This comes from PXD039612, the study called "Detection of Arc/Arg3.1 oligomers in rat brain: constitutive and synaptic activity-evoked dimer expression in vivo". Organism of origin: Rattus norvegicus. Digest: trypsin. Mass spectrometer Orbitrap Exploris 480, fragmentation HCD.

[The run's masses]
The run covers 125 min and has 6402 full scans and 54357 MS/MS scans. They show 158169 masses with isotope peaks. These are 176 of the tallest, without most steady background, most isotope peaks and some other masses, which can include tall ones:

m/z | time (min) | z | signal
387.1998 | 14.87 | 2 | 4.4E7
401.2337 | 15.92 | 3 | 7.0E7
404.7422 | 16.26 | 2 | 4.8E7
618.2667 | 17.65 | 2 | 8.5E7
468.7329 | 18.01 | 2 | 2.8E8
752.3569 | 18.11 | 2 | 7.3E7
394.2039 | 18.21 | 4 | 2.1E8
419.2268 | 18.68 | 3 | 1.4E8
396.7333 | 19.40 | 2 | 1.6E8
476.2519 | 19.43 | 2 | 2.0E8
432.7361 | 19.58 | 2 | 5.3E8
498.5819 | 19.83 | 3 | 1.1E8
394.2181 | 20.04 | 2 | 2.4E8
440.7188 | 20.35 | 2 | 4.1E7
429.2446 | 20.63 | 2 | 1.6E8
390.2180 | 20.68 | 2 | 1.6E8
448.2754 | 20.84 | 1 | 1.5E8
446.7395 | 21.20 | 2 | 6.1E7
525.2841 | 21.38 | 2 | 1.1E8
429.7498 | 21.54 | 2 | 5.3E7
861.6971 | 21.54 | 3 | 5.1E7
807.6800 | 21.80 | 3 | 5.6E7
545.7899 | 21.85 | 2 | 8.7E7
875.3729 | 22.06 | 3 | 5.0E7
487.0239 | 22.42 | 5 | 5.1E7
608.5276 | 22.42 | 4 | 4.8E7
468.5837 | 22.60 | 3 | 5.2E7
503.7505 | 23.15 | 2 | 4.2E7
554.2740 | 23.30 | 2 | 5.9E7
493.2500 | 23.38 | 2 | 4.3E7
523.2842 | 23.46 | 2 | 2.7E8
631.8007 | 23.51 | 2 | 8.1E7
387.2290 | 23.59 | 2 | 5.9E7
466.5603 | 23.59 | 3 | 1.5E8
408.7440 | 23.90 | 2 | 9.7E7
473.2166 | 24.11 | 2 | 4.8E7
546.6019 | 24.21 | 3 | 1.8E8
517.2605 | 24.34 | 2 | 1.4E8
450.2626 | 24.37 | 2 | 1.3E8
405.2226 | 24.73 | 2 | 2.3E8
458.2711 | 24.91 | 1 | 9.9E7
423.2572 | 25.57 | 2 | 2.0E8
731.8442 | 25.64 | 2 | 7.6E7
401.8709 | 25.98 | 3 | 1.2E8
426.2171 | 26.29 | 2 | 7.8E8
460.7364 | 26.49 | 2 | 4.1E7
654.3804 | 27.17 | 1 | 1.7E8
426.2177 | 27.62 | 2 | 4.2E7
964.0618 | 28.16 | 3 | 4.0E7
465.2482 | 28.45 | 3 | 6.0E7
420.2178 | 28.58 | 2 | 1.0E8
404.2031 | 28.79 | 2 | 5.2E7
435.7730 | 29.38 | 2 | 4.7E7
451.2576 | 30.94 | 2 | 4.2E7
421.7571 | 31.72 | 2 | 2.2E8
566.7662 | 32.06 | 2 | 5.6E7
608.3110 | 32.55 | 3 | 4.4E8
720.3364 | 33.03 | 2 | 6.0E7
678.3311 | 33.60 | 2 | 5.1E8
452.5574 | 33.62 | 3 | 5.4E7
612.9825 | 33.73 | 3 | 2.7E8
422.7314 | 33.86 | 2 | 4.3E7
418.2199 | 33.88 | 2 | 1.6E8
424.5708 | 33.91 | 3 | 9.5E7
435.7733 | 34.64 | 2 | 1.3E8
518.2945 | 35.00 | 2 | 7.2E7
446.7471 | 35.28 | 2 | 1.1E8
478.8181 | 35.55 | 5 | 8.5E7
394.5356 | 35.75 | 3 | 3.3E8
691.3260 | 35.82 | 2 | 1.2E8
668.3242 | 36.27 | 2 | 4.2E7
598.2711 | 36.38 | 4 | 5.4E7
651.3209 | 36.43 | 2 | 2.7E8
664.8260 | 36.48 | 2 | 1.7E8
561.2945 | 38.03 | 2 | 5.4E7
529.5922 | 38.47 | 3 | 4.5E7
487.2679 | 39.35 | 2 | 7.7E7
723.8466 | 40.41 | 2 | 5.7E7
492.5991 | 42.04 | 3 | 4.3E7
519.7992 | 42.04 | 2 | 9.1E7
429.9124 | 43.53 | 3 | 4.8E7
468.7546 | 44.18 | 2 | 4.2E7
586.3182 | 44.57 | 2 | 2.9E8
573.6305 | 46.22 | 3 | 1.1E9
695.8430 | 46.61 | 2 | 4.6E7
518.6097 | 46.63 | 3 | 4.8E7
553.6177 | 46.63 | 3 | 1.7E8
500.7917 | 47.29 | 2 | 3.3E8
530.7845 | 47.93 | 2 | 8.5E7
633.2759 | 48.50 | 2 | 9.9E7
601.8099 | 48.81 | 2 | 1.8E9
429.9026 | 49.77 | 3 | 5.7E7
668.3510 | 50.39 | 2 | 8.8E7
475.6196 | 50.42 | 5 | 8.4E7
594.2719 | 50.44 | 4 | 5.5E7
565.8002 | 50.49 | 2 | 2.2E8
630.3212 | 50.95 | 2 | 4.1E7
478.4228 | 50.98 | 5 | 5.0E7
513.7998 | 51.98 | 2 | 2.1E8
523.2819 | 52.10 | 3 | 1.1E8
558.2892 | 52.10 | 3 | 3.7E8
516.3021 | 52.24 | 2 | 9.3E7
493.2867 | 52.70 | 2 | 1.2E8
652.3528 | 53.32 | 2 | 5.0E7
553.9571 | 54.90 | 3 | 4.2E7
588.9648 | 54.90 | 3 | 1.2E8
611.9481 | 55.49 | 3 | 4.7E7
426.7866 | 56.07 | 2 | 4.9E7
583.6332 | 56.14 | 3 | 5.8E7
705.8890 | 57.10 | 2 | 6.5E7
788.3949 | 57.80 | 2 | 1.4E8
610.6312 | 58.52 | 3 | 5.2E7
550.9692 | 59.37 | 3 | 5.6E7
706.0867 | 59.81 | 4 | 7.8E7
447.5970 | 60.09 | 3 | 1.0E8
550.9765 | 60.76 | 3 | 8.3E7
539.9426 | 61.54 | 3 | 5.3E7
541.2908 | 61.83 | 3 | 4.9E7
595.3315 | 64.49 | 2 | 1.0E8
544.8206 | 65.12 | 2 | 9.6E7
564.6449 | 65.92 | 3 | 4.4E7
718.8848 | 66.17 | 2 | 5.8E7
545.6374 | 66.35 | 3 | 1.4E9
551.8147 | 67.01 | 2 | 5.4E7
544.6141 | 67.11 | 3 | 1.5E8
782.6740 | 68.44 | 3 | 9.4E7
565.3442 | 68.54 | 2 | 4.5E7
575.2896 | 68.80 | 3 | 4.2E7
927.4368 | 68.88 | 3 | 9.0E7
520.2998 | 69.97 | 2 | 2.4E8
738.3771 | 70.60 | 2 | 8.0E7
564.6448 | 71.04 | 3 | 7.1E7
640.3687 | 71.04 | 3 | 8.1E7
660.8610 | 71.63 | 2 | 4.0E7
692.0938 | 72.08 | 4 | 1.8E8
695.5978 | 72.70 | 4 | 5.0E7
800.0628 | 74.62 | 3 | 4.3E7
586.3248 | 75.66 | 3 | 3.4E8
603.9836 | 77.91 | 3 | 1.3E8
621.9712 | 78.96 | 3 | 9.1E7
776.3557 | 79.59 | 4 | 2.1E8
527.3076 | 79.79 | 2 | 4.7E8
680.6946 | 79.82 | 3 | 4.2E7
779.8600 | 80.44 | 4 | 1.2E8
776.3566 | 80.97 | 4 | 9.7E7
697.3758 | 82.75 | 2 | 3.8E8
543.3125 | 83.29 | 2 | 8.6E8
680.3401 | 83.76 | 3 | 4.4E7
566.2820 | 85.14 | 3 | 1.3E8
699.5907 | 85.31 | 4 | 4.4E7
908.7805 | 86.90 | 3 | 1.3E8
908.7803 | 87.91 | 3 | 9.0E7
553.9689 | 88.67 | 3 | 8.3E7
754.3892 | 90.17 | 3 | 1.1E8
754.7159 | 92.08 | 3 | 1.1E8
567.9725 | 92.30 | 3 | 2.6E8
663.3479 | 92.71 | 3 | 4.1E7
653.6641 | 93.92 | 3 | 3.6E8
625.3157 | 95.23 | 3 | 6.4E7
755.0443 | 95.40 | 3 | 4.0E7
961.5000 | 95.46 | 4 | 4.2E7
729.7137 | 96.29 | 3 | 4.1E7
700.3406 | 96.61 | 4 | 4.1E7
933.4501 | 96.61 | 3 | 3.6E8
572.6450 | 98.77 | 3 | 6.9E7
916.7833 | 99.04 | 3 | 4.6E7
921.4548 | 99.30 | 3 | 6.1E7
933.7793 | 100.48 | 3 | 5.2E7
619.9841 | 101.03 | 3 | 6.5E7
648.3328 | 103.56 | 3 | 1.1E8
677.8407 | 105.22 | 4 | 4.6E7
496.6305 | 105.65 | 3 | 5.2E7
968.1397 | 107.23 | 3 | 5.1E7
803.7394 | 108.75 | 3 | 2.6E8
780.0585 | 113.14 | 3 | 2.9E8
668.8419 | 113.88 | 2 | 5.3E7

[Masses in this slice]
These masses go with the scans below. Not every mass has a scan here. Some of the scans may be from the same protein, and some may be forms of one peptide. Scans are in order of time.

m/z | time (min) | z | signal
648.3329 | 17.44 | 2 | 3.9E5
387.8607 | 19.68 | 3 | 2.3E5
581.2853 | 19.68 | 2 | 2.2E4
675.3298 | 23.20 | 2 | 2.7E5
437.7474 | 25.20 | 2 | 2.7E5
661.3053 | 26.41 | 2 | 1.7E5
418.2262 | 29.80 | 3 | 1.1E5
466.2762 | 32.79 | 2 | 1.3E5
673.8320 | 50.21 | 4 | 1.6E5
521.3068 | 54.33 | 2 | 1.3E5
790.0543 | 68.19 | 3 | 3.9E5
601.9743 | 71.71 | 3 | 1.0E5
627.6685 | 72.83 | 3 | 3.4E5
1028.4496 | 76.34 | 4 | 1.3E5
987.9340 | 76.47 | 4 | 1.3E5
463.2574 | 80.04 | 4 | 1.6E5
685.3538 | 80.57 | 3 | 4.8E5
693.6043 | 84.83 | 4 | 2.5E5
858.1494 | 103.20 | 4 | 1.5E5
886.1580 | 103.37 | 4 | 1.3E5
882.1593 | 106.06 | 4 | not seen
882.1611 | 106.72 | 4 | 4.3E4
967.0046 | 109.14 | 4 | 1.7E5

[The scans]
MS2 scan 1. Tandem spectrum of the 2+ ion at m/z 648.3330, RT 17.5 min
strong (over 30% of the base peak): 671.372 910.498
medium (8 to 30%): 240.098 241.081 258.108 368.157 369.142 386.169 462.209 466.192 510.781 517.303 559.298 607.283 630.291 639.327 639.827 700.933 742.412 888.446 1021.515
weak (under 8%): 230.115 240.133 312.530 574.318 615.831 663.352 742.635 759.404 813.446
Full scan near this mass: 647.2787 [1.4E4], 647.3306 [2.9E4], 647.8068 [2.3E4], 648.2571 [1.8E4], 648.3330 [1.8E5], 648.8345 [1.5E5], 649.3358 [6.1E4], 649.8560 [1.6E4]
First choice: QEQPAAPGPATTK
Assignment confidence: very high, 99%
Interpreted peaks: 671.372 [y7]; 910.498 [y10]; 368.157 [b3-18]; 742.412 [y8]; 369.142 [b3-17]; 510.781 [y11-18^2]; 240.098 [b2-18]; 258.108 [b2]; 639.827 [precursor-18^2 M+1]; 639.327 [precursor-18^2]; 607.283 [b6-18]; 241.081 [b2-17]; 517.303 [y5]; 466.192 [b4-17]; 386.169 [b3]; 813.446 [y9]; 574.318 [y6]; 230.115 [a2]; 240.133 [PAA internal]

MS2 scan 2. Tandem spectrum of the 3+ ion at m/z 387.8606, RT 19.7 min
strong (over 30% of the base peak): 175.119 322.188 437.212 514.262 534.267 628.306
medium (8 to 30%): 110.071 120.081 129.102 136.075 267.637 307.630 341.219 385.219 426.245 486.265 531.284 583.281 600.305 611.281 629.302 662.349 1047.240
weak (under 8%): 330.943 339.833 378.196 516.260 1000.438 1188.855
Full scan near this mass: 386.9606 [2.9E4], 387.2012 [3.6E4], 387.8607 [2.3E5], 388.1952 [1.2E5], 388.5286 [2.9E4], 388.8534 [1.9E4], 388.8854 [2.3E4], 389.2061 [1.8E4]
First choice: LRDENPDFR
Assignment confidence: very high, 99%
Interpreted peaks: 322.188 [y2]; 628.306 [b5]; 514.262 [b4]; 437.212 [y3]; 534.267 [y4]; 175.119 [y1]; 486.265 [a4]; 267.637 [y4^2]; 120.081 [F immonium]; 611.281 [b5-17]; 385.219 [b3]; 516.260 [y4-18]

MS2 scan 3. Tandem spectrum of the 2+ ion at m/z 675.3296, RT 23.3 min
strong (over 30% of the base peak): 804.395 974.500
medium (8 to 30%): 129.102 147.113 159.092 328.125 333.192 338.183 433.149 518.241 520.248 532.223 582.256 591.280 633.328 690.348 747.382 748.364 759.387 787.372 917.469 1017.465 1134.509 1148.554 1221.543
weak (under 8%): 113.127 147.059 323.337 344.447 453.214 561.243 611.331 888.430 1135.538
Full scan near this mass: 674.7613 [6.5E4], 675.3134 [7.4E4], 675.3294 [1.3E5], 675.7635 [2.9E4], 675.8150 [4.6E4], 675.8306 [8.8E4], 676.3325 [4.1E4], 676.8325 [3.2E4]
First choice: KSC[+57.0215]GQVVEEWK
Assignment confidence: very high, 99%
Interpreted peaks: 974.500 [y8]; 1221.543 [y10]; 1017.465 [b9]; 129.102 [y1-18]; 690.348 [y5]; 333.192 [y2]; 159.092 [W immonium]; 591.280 [y4]; 917.469 [y7]; 433.149 [SC[+57.0215]GQ internal]; 1134.509 [y9]; 759.387 [b7]; 147.113 [y1]; 888.430 [b8]; 561.243 [b5]

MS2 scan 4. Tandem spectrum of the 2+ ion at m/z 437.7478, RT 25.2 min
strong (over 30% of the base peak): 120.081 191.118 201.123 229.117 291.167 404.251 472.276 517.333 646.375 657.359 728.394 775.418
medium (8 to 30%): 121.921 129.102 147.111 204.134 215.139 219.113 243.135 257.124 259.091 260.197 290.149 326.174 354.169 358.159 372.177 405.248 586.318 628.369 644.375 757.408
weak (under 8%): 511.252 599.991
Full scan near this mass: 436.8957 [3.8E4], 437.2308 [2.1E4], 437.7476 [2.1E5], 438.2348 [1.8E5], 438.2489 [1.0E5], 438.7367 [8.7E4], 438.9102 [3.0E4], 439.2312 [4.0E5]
First choice: VEEILSGK
Assignment confidence: very high, 99%
Interpreted peaks: 646.375 [y6]; 775.418 [y7]; 201.123 [a2]; 404.251 [y4]; 291.167 [y3]; 229.117 [b2]; 517.333 [y5]; 628.369 [y6-18]; 204.134 [y2]; 757.408 [y7-18]; 372.177 [EEI internal]; 358.159 [b3]; 243.135 [EI internal]; 147.111 [y1]; 259.091 [EE internal]; 129.102 [y1-18]; 215.139 [EI-28 internal]

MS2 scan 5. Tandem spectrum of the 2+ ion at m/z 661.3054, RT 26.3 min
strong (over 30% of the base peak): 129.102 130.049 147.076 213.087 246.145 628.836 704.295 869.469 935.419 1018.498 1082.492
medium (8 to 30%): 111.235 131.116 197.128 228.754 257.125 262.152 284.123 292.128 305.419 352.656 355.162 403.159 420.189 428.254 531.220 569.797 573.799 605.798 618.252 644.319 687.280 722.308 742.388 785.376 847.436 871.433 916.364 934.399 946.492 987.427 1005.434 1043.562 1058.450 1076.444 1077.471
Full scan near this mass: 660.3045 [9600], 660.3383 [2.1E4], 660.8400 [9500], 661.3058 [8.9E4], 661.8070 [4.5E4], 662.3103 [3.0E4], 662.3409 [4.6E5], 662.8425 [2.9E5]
First choice: QQYQSSPDAAVQ
Assignment confidence: very high, 99%
Interpreted peaks: 147.076 [y1]; 130.049 [y1-17]; 246.145 [y2]; 704.295 [b6-18]; 934.399 [b8]; 420.189 [b3]; 531.220 [b4-17]; 722.308 [b6]; 1058.450 [b10-18]; 284.123 [PDA internal]; 355.162 [PDAA internal]; 987.427 [b9-18]; 403.159 [b3-17]; 257.125 [b2]; 1076.444 [b10]; 916.364 [b8-18]; 618.252 [b5-17]; 1005.434 [b9]

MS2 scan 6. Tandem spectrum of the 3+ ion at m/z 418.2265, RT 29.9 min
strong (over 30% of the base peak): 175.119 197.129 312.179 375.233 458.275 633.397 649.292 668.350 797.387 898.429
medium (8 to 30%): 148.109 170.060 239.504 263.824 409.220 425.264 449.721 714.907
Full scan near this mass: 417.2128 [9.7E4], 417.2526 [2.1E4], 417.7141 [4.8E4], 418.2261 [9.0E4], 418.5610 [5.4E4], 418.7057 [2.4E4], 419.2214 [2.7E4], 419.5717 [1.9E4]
First choice: QLLTENELHR
Assignment confidence: very high, 99%
Interpreted peaks: 668.350 [y5]; 797.387 [y6]; 175.119 [y1]; 898.429 [y7]; 312.179 [y2]; 449.721 [y7^2]; 425.264 [y3]

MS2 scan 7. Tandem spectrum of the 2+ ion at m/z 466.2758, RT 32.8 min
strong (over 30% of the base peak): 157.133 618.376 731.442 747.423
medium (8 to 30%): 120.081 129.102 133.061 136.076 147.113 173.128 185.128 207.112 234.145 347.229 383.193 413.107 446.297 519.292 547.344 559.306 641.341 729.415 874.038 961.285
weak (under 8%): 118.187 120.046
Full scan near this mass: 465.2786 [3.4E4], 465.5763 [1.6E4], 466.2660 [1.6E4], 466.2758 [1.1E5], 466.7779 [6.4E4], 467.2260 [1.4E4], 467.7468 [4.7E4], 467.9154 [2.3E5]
First choice: ALEATVLSK
Assignment confidence: very high, 99%
Interpreted peaks: 747.423 [y7]; 618.376 [y6]; 157.133 [a2]; 234.145 [y2]; 347.229 [y3]; 185.128 [b2]; 729.415 [y7-18]; 446.297 [y4]; 129.102 [y1-18]; 547.344 [y5]; 147.113 [y1]

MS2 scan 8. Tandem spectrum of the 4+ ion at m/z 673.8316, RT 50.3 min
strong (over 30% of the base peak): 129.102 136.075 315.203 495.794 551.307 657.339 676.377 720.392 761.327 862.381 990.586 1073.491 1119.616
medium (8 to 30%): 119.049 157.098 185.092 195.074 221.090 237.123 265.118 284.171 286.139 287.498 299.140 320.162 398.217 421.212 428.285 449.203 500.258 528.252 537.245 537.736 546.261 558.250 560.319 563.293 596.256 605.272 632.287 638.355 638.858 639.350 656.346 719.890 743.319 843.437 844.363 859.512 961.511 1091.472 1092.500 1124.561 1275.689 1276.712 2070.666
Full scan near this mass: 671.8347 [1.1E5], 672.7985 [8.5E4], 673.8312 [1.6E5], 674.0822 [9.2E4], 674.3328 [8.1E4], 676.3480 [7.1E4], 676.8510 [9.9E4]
First choice: KTTDADETQTYYGVEPSLQHLPAK
Assignment confidence: high, 90%
Interpreted peaks: 990.586 [y9]; 676.377 [y6-17]; 136.075 [Y immonium]; 761.327 [b7]; 315.203 [y3]; 495.794 [y9^2]; 862.381 [b8]; 129.102 [y1-18]; 1119.616 [y10]; 551.307 [y10-18^2]; 1073.491 [b10-18]; 720.392 [y13^2 M+1]; 638.858 [y12^2 M+1]; 632.287 [b6]; 844.363 [b8-18]; 638.355 [y12^2]; 719.890 [y13^2]; 743.319 [b7-18]; 237.123 [TY-28 internal]; 1091.472 [b10]; 428.285 [y4]; 449.203 [YGVE internal]; 1275.689 [y12]; 563.293 [PSLQH internal]; 157.098 [b3-18^2]; 320.162 [YGV internal]; 537.245 [b10-18^2]; 537.736 [b10-17^2]; 265.118 [TY internal]; 843.437 [y15-17^2]; 560.319 [y10^2]; 286.139 [GVE internal]; 221.090 [YG internal]; 185.092 [PS internal]

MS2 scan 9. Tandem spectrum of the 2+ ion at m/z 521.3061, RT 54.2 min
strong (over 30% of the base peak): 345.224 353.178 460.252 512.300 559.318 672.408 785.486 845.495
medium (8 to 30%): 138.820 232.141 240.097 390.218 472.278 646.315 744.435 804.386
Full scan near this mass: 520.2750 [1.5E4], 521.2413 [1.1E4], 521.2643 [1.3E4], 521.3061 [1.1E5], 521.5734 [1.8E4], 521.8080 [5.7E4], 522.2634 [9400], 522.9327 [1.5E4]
First choice: QQLLVDIGR
Assignment confidence: very high, 99%
Interpreted peaks: 785.486 [y7]; 559.318 [y5]; 672.408 [y6]; 512.300 [precursor-18^2]; 460.252 [y4]; 345.224 [y3]; 353.178 [b3-17]; 240.097 [b2-17]; 232.141 [y2]

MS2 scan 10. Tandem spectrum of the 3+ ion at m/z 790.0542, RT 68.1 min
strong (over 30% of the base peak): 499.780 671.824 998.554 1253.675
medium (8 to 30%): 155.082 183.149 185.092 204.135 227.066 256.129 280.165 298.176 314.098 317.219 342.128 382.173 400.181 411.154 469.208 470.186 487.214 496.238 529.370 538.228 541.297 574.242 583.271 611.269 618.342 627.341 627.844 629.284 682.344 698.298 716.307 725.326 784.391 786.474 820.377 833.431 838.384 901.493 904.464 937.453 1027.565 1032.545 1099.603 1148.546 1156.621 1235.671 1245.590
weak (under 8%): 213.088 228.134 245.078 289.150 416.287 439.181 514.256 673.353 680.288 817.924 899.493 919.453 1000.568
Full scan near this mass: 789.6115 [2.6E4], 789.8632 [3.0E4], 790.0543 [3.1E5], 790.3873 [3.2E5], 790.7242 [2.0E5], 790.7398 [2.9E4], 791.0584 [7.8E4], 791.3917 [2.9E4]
First choice: EDSPLSSPSSQPGTPDEQLVLGK
Assignment confidence: very high, 99%
Interpreted peaks: 998.554 [y9]; 1253.675 [y12]; 499.780 [y9^2]; 627.844 [y12^2 M+1]; 317.219 [y3]; 1235.671 [y12-18]; 204.135 [y2]; 627.341 [y12^2]; 682.344 [PDEQLV internal]; 400.181 [PSSQ internal]; 618.342 [y12-18^2]; 583.271 [PDEQL internal]; 256.129 [PGT internal]; 411.154 [b4-18]; 786.474 [y7]; 716.307 [b7]; 185.092 [SP internal]; 541.297 [y10-18^2]; 1156.621 [y11]; 155.082 [PG internal]; 901.493 [y8]; 698.298 [b7-18]; 470.186 [PDEQ internal]; 342.128 [PDE internal]; 529.370 [y5]; 298.176 [SPL internal]; 314.098 [b3-18]; 629.284 [b6]; 1099.603 [y10]; 611.269 [b6-18]; 227.066 [b2-18]; 280.165 [SPL-18 internal]; 213.088 [PD internal]; 817.924 [y16-18^2]; 245.078 [b2]; 416.287 [y4]
Another precursor seems to contribute: KQIWTLEQPPDEAGSAAVC[+57.0215]LR (3+, m/z 790.40): 833.431 [y8]; 904.464 [y9]; 1027.565 [b8]; 1148.546 [y11]; 1245.590 [y12]

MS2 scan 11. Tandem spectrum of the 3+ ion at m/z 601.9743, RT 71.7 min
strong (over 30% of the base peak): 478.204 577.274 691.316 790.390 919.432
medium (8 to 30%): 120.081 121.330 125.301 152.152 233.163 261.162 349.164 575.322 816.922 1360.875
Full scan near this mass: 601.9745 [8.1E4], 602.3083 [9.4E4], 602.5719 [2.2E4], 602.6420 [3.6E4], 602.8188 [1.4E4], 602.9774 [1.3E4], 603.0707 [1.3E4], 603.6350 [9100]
First choice: FLNVTPNVEVNVEC[+57.0215]R[+14.0157]
Assignment confidence: moderate, 65%
Competing matches: FLNVTPNVEVNVE[+14.0157]C[+57.0215]R (very low, 25%)
Same sequence; the site is what is uncertain.
Interpreted peaks (first sequence): 691.316 [y5]; 790.390 [y6]; 919.432 [y7]; 478.204 [y3]; 577.274 [y4]; 233.163 [a2]; 261.162 [b2]; 575.322 [b5]; 120.081 [F immonium]; 349.164 [y2]

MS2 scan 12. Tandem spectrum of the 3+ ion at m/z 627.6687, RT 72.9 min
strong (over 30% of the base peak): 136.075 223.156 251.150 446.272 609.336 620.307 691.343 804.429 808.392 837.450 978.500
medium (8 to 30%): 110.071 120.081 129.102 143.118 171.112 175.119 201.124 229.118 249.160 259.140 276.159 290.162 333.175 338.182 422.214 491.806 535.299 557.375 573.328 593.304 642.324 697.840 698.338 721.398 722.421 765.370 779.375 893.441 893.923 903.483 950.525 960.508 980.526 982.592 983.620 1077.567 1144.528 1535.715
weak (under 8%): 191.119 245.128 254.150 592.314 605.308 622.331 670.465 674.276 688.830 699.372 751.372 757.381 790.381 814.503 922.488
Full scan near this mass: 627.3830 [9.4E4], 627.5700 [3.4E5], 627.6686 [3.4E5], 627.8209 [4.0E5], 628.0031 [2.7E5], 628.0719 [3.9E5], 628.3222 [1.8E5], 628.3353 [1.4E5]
First choice: VNHALSEGLGVIAC[+71.0371]IGEK
Assignment confidence: moderate, 75%
Interpreted peaks: 691.343 [y6]; 804.429 [y7]; 978.500 [b10]; 808.392 [b8]; 620.307 [y5]; 960.508 [y9]; 110.071 [H immonium]; 129.102 [y1-18]; 333.175 [y3]; 535.299 [b5]; 903.483 [y8]; 1077.567 [b11]; 721.398 [y14-18^2]; 422.214 [b4]; 276.159 [y2]; 605.308 [b6-17]; 622.331 [b6]; 790.381 [b8-18]; 751.372 [b7]

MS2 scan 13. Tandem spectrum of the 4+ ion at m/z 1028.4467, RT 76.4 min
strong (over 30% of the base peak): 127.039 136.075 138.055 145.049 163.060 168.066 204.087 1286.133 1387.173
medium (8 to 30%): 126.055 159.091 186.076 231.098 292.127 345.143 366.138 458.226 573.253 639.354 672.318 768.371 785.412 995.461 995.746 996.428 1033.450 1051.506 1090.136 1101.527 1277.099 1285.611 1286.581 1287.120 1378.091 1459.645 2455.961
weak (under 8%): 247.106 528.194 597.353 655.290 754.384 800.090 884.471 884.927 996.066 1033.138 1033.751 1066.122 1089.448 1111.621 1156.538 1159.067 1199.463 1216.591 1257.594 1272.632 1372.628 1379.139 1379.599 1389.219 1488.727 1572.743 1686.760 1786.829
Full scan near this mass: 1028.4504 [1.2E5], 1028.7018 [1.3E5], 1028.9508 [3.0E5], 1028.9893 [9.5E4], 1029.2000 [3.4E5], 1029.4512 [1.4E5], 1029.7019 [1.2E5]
First choice: TENLDVIVN[+1540.5285]ISDTESWDQHVQK
Assignment confidence: high, 90%
Interpreted peaks: 204.087 [HexNAc oxonium]; 138.055 [HexNAc fragment oxonium]; 1387.173 [Y1^2]; 168.066 [HexNAc-2H2O oxonium]; 1285.611 [Y0^2]; 366.138 [HexHexNAc oxonium]; 1459.645 [y12]; 345.143 [b3]; 186.076 [HexNAc-H2O oxonium]; 672.318 [b6]; 573.253 [b5]; 231.098 [b2]; 768.371 [b7-17]; 785.412 [b7]; 159.091 [W immonium]; 458.226 [b4]; 639.354 [y5]; 1111.621 [b10]; 884.471 [b8]; 884.927 [y15-17^2]; 1257.594 [y10]; 1372.628 [y11]; 1156.538 [y9]; 1572.743 [y13]; 528.194 [Hex2HexNAc oxonium]; 754.384 [y6]; 1488.727 [Y2^2]; 655.290 [b6-17]; 1686.760 [y14]

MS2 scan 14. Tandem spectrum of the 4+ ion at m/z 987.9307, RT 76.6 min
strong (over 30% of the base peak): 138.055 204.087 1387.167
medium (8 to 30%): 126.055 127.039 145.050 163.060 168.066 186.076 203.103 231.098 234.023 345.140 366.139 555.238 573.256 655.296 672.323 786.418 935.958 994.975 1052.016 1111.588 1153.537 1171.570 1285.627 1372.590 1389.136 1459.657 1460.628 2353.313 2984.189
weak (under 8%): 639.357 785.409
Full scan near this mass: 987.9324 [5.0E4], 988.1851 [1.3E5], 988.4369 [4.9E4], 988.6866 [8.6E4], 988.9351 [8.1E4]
First choice: TENLDVIVN[+1378.4757]ISDTESWDQHVQK
Assignment confidence: high, 90%
Interpreted peaks: 204.087 [HexNAc oxonium]; 138.055 [HexNAc fragment oxonium]; 1387.167 [Y1^2]; 1285.627 [Y0^2]; 1459.657 [y12]; 168.066 [HexNAc-2H2O oxonium]; 186.076 [HexNAc-H2O oxonium]; 366.139 [HexHexNAc oxonium]; 672.323 [b6]; 573.256 [b5]; 345.140 [b3]; 1372.590 [y11]; 1111.588 [b10]; 555.238 [b5-18]; 231.098 [b2]; 203.103 [a2]; 655.296 [b6-17]; 785.409 [b7]; 639.357 [y5]

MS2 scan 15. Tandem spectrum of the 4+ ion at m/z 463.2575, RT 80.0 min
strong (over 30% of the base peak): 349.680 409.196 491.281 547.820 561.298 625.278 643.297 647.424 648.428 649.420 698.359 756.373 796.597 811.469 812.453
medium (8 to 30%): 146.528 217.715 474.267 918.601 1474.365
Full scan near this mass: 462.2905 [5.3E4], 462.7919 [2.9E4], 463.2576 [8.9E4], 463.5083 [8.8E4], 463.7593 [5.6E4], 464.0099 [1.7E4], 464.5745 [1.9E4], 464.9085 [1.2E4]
First choice: RHDFSLLAVLHSIGER
Assignment confidence: high, 90%
Interpreted peaks: 698.359 [y6]; 561.298 [y5]; 643.297 [b5]; 625.278 [b5-18]; 756.373 [b6]; 409.196 [b3]; 349.680 [y6^2]; 491.281 [y9^2]; 547.820 [y10^2]; 474.267 [y4]

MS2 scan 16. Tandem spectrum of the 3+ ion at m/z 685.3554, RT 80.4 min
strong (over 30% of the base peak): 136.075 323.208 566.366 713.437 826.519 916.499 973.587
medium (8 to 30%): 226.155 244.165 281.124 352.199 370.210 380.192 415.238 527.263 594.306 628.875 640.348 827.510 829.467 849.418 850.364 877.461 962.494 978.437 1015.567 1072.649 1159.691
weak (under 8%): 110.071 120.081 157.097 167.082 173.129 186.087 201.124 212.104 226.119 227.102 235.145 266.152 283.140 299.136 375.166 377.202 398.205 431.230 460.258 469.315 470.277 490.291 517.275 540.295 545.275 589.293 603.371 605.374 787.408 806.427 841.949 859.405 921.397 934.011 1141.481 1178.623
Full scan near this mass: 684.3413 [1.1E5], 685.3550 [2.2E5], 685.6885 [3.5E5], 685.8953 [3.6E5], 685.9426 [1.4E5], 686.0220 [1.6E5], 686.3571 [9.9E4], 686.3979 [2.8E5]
First choice: ANSFVGTAQYVSPELLTEK
Assignment confidence: high, 90%
Interpreted peaks: 916.499 [y8]; 136.075 [Y immonium]; 829.467 [y7]; 415.238 [y7^2]; 1015.567 [y9]; 120.081 [F immonium]; 603.371 [y5]; 186.087 [b2]; 1178.623 [y10]; 377.202 [y3]; 490.291 [y4]

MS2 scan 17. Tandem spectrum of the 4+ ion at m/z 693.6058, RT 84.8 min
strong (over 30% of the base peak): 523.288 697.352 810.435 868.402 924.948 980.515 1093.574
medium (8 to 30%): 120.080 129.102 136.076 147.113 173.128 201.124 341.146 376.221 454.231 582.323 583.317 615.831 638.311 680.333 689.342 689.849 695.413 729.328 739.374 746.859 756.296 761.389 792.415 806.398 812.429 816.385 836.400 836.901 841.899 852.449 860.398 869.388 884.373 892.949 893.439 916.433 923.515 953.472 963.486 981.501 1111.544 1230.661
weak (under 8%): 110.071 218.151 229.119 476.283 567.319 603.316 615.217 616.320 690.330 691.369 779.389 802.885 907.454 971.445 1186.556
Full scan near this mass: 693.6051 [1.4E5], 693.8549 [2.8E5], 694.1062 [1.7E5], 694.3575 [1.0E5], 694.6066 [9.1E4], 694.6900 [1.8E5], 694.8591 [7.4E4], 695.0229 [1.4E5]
First choice: DLKPENILLNEDM[+15.9949]HIQITDFGTAK
Assignment confidence: very high, 99%
Interpreted peaks: 810.435 [b7]; 697.352 [b6]; 523.288 [y5]; 868.402 [y15^2]; 1093.574 [y10]; 980.515 [y9]; 924.948 [y16^2]; 981.501 [y17^2]; 836.901 [y15-64^2 M+1]; 739.374 [y7]; 923.515 [b8]; 836.400 [y15-64^2]; 129.102 [y1-18]; 201.124 [a2]; 454.231 [PENI internal]; 892.949 [y16-64^2]; 746.859 [y13^2]; 963.486 [y9-17]; 852.449 [y8]; 638.311 [y6]; 680.333 [b6-17]; 916.433 [y16-17^2]; 120.080 [F immonium]; 583.317 [b5]; 689.849 [y12^2 M+1]; 376.221 [y4]; 1230.661 [y11]; 689.342 [y12^2]; 147.113 [y1]; 792.415 [b7-18]; 341.146 [PEN internal]; 615.831 [y11^2]; 567.319 [b10-17^2]; 110.071 [H immonium]; 218.151 [y2]; 229.119 [b2]

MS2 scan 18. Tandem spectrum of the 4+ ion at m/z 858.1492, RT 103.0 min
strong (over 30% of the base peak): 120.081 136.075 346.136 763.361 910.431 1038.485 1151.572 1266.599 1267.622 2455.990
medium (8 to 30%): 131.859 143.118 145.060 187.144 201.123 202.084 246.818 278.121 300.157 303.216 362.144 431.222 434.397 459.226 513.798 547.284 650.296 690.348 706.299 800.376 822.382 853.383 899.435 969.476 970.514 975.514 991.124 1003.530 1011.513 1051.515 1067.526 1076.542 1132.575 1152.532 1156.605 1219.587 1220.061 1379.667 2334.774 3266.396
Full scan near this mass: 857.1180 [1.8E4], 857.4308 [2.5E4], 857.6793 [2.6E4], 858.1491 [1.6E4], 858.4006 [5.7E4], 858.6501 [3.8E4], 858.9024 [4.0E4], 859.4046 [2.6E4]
First choice: SGSNIEQYIHDLDTNSFELDLQFSEDEKR
Assignment confidence: high, 90%
Interpreted peaks: 910.431 [y7]; 1038.485 [y8]; 763.361 [y6]; 120.081 [F immonium]; 1266.599 [y10]; 1151.572 [y9]; 346.136 [b4]; 136.075 [Y immonium]; 1379.667 [y11]; 800.376 [y26^4]; 690.348 [y11^2]; 991.124 [y24^3]; 145.060 [b2]; 459.226 [b5]; 303.216 [y2]; 547.284 [y4]; 202.084 [SN internal]

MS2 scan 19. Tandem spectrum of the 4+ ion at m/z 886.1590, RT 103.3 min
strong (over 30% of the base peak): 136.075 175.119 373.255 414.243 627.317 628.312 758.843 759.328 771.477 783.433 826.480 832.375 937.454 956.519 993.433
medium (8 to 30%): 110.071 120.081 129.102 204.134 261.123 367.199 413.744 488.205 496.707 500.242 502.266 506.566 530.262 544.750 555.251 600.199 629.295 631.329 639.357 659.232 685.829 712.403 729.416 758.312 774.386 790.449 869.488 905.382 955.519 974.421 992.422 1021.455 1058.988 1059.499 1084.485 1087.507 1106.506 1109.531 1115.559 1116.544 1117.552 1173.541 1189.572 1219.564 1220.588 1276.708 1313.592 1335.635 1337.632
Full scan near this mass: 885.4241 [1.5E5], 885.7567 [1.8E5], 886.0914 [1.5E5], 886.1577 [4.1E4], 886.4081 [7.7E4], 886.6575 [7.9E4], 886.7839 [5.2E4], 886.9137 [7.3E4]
First choice: KDEDAENLGHFIM[+15.9949]FPANGNIDLM[+15.9949]YFPYYGK
Assignment confidence: high, 90%
Interpreted peaks: 627.317 [y5]; 832.375 [b14^2]; 136.075 [Y immonium]; 758.843 [b13^2]; 937.454 [y7]; 993.433 [b18-17^2]; 1084.485 [y8]; 367.199 [y3]; 1059.499 [b19^2 M+1]; 774.386 [y6]; 1106.506 [b20-18^2]; 1220.588 [b22-18^2]; 120.081 [F immonium]; 530.262 [y4]; 555.251 [b10^2]; 1058.988 [b19^2]; 129.102 [y1-18]; 488.205 [b4]; 204.134 [y2]; 110.071 [H immonium]

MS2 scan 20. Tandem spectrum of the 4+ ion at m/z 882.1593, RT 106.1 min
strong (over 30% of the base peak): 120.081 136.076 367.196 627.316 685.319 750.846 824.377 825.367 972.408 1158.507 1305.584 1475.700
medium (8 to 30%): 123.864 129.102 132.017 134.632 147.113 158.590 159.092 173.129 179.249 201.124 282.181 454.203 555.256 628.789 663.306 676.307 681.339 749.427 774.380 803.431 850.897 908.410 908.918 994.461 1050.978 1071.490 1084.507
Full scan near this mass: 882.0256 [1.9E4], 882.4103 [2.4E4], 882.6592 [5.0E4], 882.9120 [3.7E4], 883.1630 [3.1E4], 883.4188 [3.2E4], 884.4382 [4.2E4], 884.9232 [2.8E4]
Against scan 19, the neutral mass is about 16.00 Da lighter. Shared peaks include that scan's b10^2, y3, y5 and y6. Moved by the same mass, divided by the ion's charge: scan 19's b13^2 to 750.846, b14^2 to 824.377, b19^2 to 1050.978.
First choice: KDEDAENLGHFIMFPANGNIDLM[+15.9949]YFPYYGK
Assignment confidence: high, 90%
Interpreted peaks: 627.316 [y5]; 824.377 [b14^2]; 136.076 [Y immonium]; 120.081 [F immonium]; 750.846 [b13^2]; 685.319 [b12^2]; 367.196 [y3]; 1475.700 [y25-17^2]; 972.408 [b9]; 774.380 [y6]; 908.918 [b16^2 M+1]; 129.102 [y1-18]; 628.789 [b11^2]; 1050.978 [b19^2]; 908.410 [b16^2]; 454.203 [PANGN internal]; 676.307 [b12-18^2]; 147.113 [y1]; 555.256 [b10^2]

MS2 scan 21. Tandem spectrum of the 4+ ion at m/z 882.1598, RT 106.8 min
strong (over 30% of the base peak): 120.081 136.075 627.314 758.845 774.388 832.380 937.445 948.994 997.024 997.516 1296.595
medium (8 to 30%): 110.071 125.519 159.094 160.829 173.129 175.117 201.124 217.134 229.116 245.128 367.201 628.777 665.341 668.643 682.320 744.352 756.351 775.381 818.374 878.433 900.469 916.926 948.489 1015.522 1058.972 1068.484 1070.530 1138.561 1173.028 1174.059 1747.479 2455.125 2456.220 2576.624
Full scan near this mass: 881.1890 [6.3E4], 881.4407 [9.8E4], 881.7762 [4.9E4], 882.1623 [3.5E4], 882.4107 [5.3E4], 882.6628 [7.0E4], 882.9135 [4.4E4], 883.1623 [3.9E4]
Same precursor as scan 20. A modification may sit on another residue here, which would move the fragments between the two sites. Recurring here: that scan's b11^2, y3, y5 and y6.
First choice: KDEDAENLGHFIM[+15.9949]FPANGNIDLMYFPYYGK
Assignment confidence: high, 90%
Interpreted peaks: 627.314 [y5]; 937.445 [y7]; 832.380 [b14^2]; 136.075 [Y immonium]; 758.845 [b13^2]; 774.388 [y6]; 1296.595 [y10]; 120.081 [F immonium]; 1058.972 [b19^2]; 245.128 [FP internal]; 1068.484 [y8]; 367.201 [y3]; 1173.028 [b21^2]; 217.134 [FP-28 internal]; 628.777 [b11^2]; 110.071 [H immonium]; 229.116 [ID internal]; 201.124 [ID-28 internal]

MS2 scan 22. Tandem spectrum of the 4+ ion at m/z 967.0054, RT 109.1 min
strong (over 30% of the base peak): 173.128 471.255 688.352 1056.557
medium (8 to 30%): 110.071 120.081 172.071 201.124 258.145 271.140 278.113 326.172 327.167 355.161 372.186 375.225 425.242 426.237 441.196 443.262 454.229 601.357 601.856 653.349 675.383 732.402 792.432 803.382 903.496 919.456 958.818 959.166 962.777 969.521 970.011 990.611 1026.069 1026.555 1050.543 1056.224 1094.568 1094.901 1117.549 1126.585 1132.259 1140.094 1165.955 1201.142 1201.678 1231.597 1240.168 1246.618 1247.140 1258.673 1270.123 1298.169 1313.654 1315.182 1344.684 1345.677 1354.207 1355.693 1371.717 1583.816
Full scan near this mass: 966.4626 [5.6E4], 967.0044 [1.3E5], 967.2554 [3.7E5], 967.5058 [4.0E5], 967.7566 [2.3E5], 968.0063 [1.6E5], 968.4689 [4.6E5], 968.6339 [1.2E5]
First choice: SLGNVIDPLDVIHGVSLQGLHDQLLNSNLDPSEVEK
Assignment confidence: high, 90%
Interpreted peaks: 688.352 [y6]; 173.128 [a2]; 1056.557 [y29^3 M+1]; 471.255 [b5]; 201.124 [b2]; 1094.901 [y30^3 M+1]; 1231.597 [y11]; 1315.182 [y24^2]; 172.071 [GN internal]; 1056.224 [y29^3]; 454.229 [b5-17]; 1246.618 [y23^2]; 1132.259 [y31^3]; 372.186 [b4]; 803.382 [y7]; 1117.549 [y10]; 271.140 [GNV internal]; 1345.677 [y12 M+1]; 443.262 [a5]; 326.172 [IDP internal]; 425.242 [VIDP internal]; 1344.684 [y12]; 355.161 [b4-17]; 675.383 [PLDVIH internal]; 258.145 [b3]; 375.225 [y3]; 110.071 [H immonium]; 919.456 [y16^2]; 1094.568 [y30^3]; 1371.717 [y25^2]; 1583.816 [y29^2]

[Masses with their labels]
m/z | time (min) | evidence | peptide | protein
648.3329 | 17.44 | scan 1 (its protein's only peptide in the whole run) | QEQPAAPGPATTK | Cend1 (rests on one peptide)
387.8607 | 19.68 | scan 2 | LRDENPDFR | Far1
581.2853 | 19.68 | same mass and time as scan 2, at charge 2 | LRDENPDFR | Far1
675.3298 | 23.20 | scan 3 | KSC[+57.0215]GQVVEEWK | Atp1b2
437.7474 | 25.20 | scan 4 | VEEILSGK | Far1
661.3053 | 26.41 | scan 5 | QQYQSSPDAAVQ | Pdpk1
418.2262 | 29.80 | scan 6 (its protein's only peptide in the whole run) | QLLTENELHR | Hexim1 (rests on one peptide)
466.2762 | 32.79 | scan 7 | ALEATVLSK | Gsdmd
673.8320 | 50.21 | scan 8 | KTTDADETQTYYGVEPSLQHLPAK | Ermn
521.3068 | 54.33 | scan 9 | QQLLVDIGR | Gsdmd
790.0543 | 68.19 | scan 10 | EDSPLSSPSSQPGTPDEQLVLGK | Ermn
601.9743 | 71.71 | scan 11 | FLNVTPNVEVNVEC[+57.0215]R[+14.0157] (site uncertain) | Atp1b2
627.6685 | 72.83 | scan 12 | VNHALSEGLGVIAC[+71.0371]IGEK (uncertain) | Tpi1, if the peptide is right
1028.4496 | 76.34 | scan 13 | TENLDVIVN[+1540.5285]ISDTESWDQHVQK | Atp1b2
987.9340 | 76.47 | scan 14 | TENLDVIVN[+1378.4757]ISDTESWDQHVQK | Atp1b2
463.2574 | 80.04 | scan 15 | RHDFSLLAVLHSIGER | Gsdmd
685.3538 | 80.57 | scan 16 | ANSFVGTAQYVSPELLTEK | Pdpk1
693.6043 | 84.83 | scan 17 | DLKPENILLNEDM[+15.9949]HIQITDFGTAK | Pdpk1
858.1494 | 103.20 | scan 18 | SGSNIEQYIHDLDTNSFELDLQFSEDEKR | Pdpk1
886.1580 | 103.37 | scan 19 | KDEDAENLGHFIM[+15.9949]FPANGNIDLM[+15.9949]YFPYYGK | Atp1b2
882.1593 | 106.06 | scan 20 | KDEDAENLGHFIMFPANGNIDLM[+15.9949]YFPYYGK | Atp1b2
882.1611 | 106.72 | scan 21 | KDEDAENLGHFIM[+15.9949]FPANGNIDLMYFPYYGK | Atp1b2
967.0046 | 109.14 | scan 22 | SLGNVIDPLDVIHGVSLQGLHDQLLNSNLDPSEVEK | Vars1

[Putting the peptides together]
- Scans 2 and 4: 2 peptides of Fatty acyl-CoA reductase 1 (Far1, Q66H50). These scans cover residues 56-63 and 68-76 of its 515 residues.
- Scans 3, 11, 13, 14, 19, 20 and 21: 4 peptides of Sodium/potassium-transporting ATPase subunit beta-2 (Atp1b2, P13638). These scans cover residues 8-18, 88-109, 204-233 and 248-262 of its 290 residues.
- Scans 5, 16, 17 and 18: 4 peptides of 3-phosphoinositide-dependent protein kinase 1 (Pdpk1, O55173). These scans cover residues 208-231, 242-260, 411-439 and 548-559 of its 559 residues.
- Scans 7, 9 and 15: 3 peptides of Gasdermin domain containing 1 (Predicted), isoform CRA_a (Gsdmd, A6HS22). These scans cover residues 256-271, 312-320 and 396-404 of its 488 residues.
- Scans 8 and 10: 2 peptides of Ermin (Ermn, Q5RJL0). These scans cover residues 31-54 and 222-244 of its 282 residues.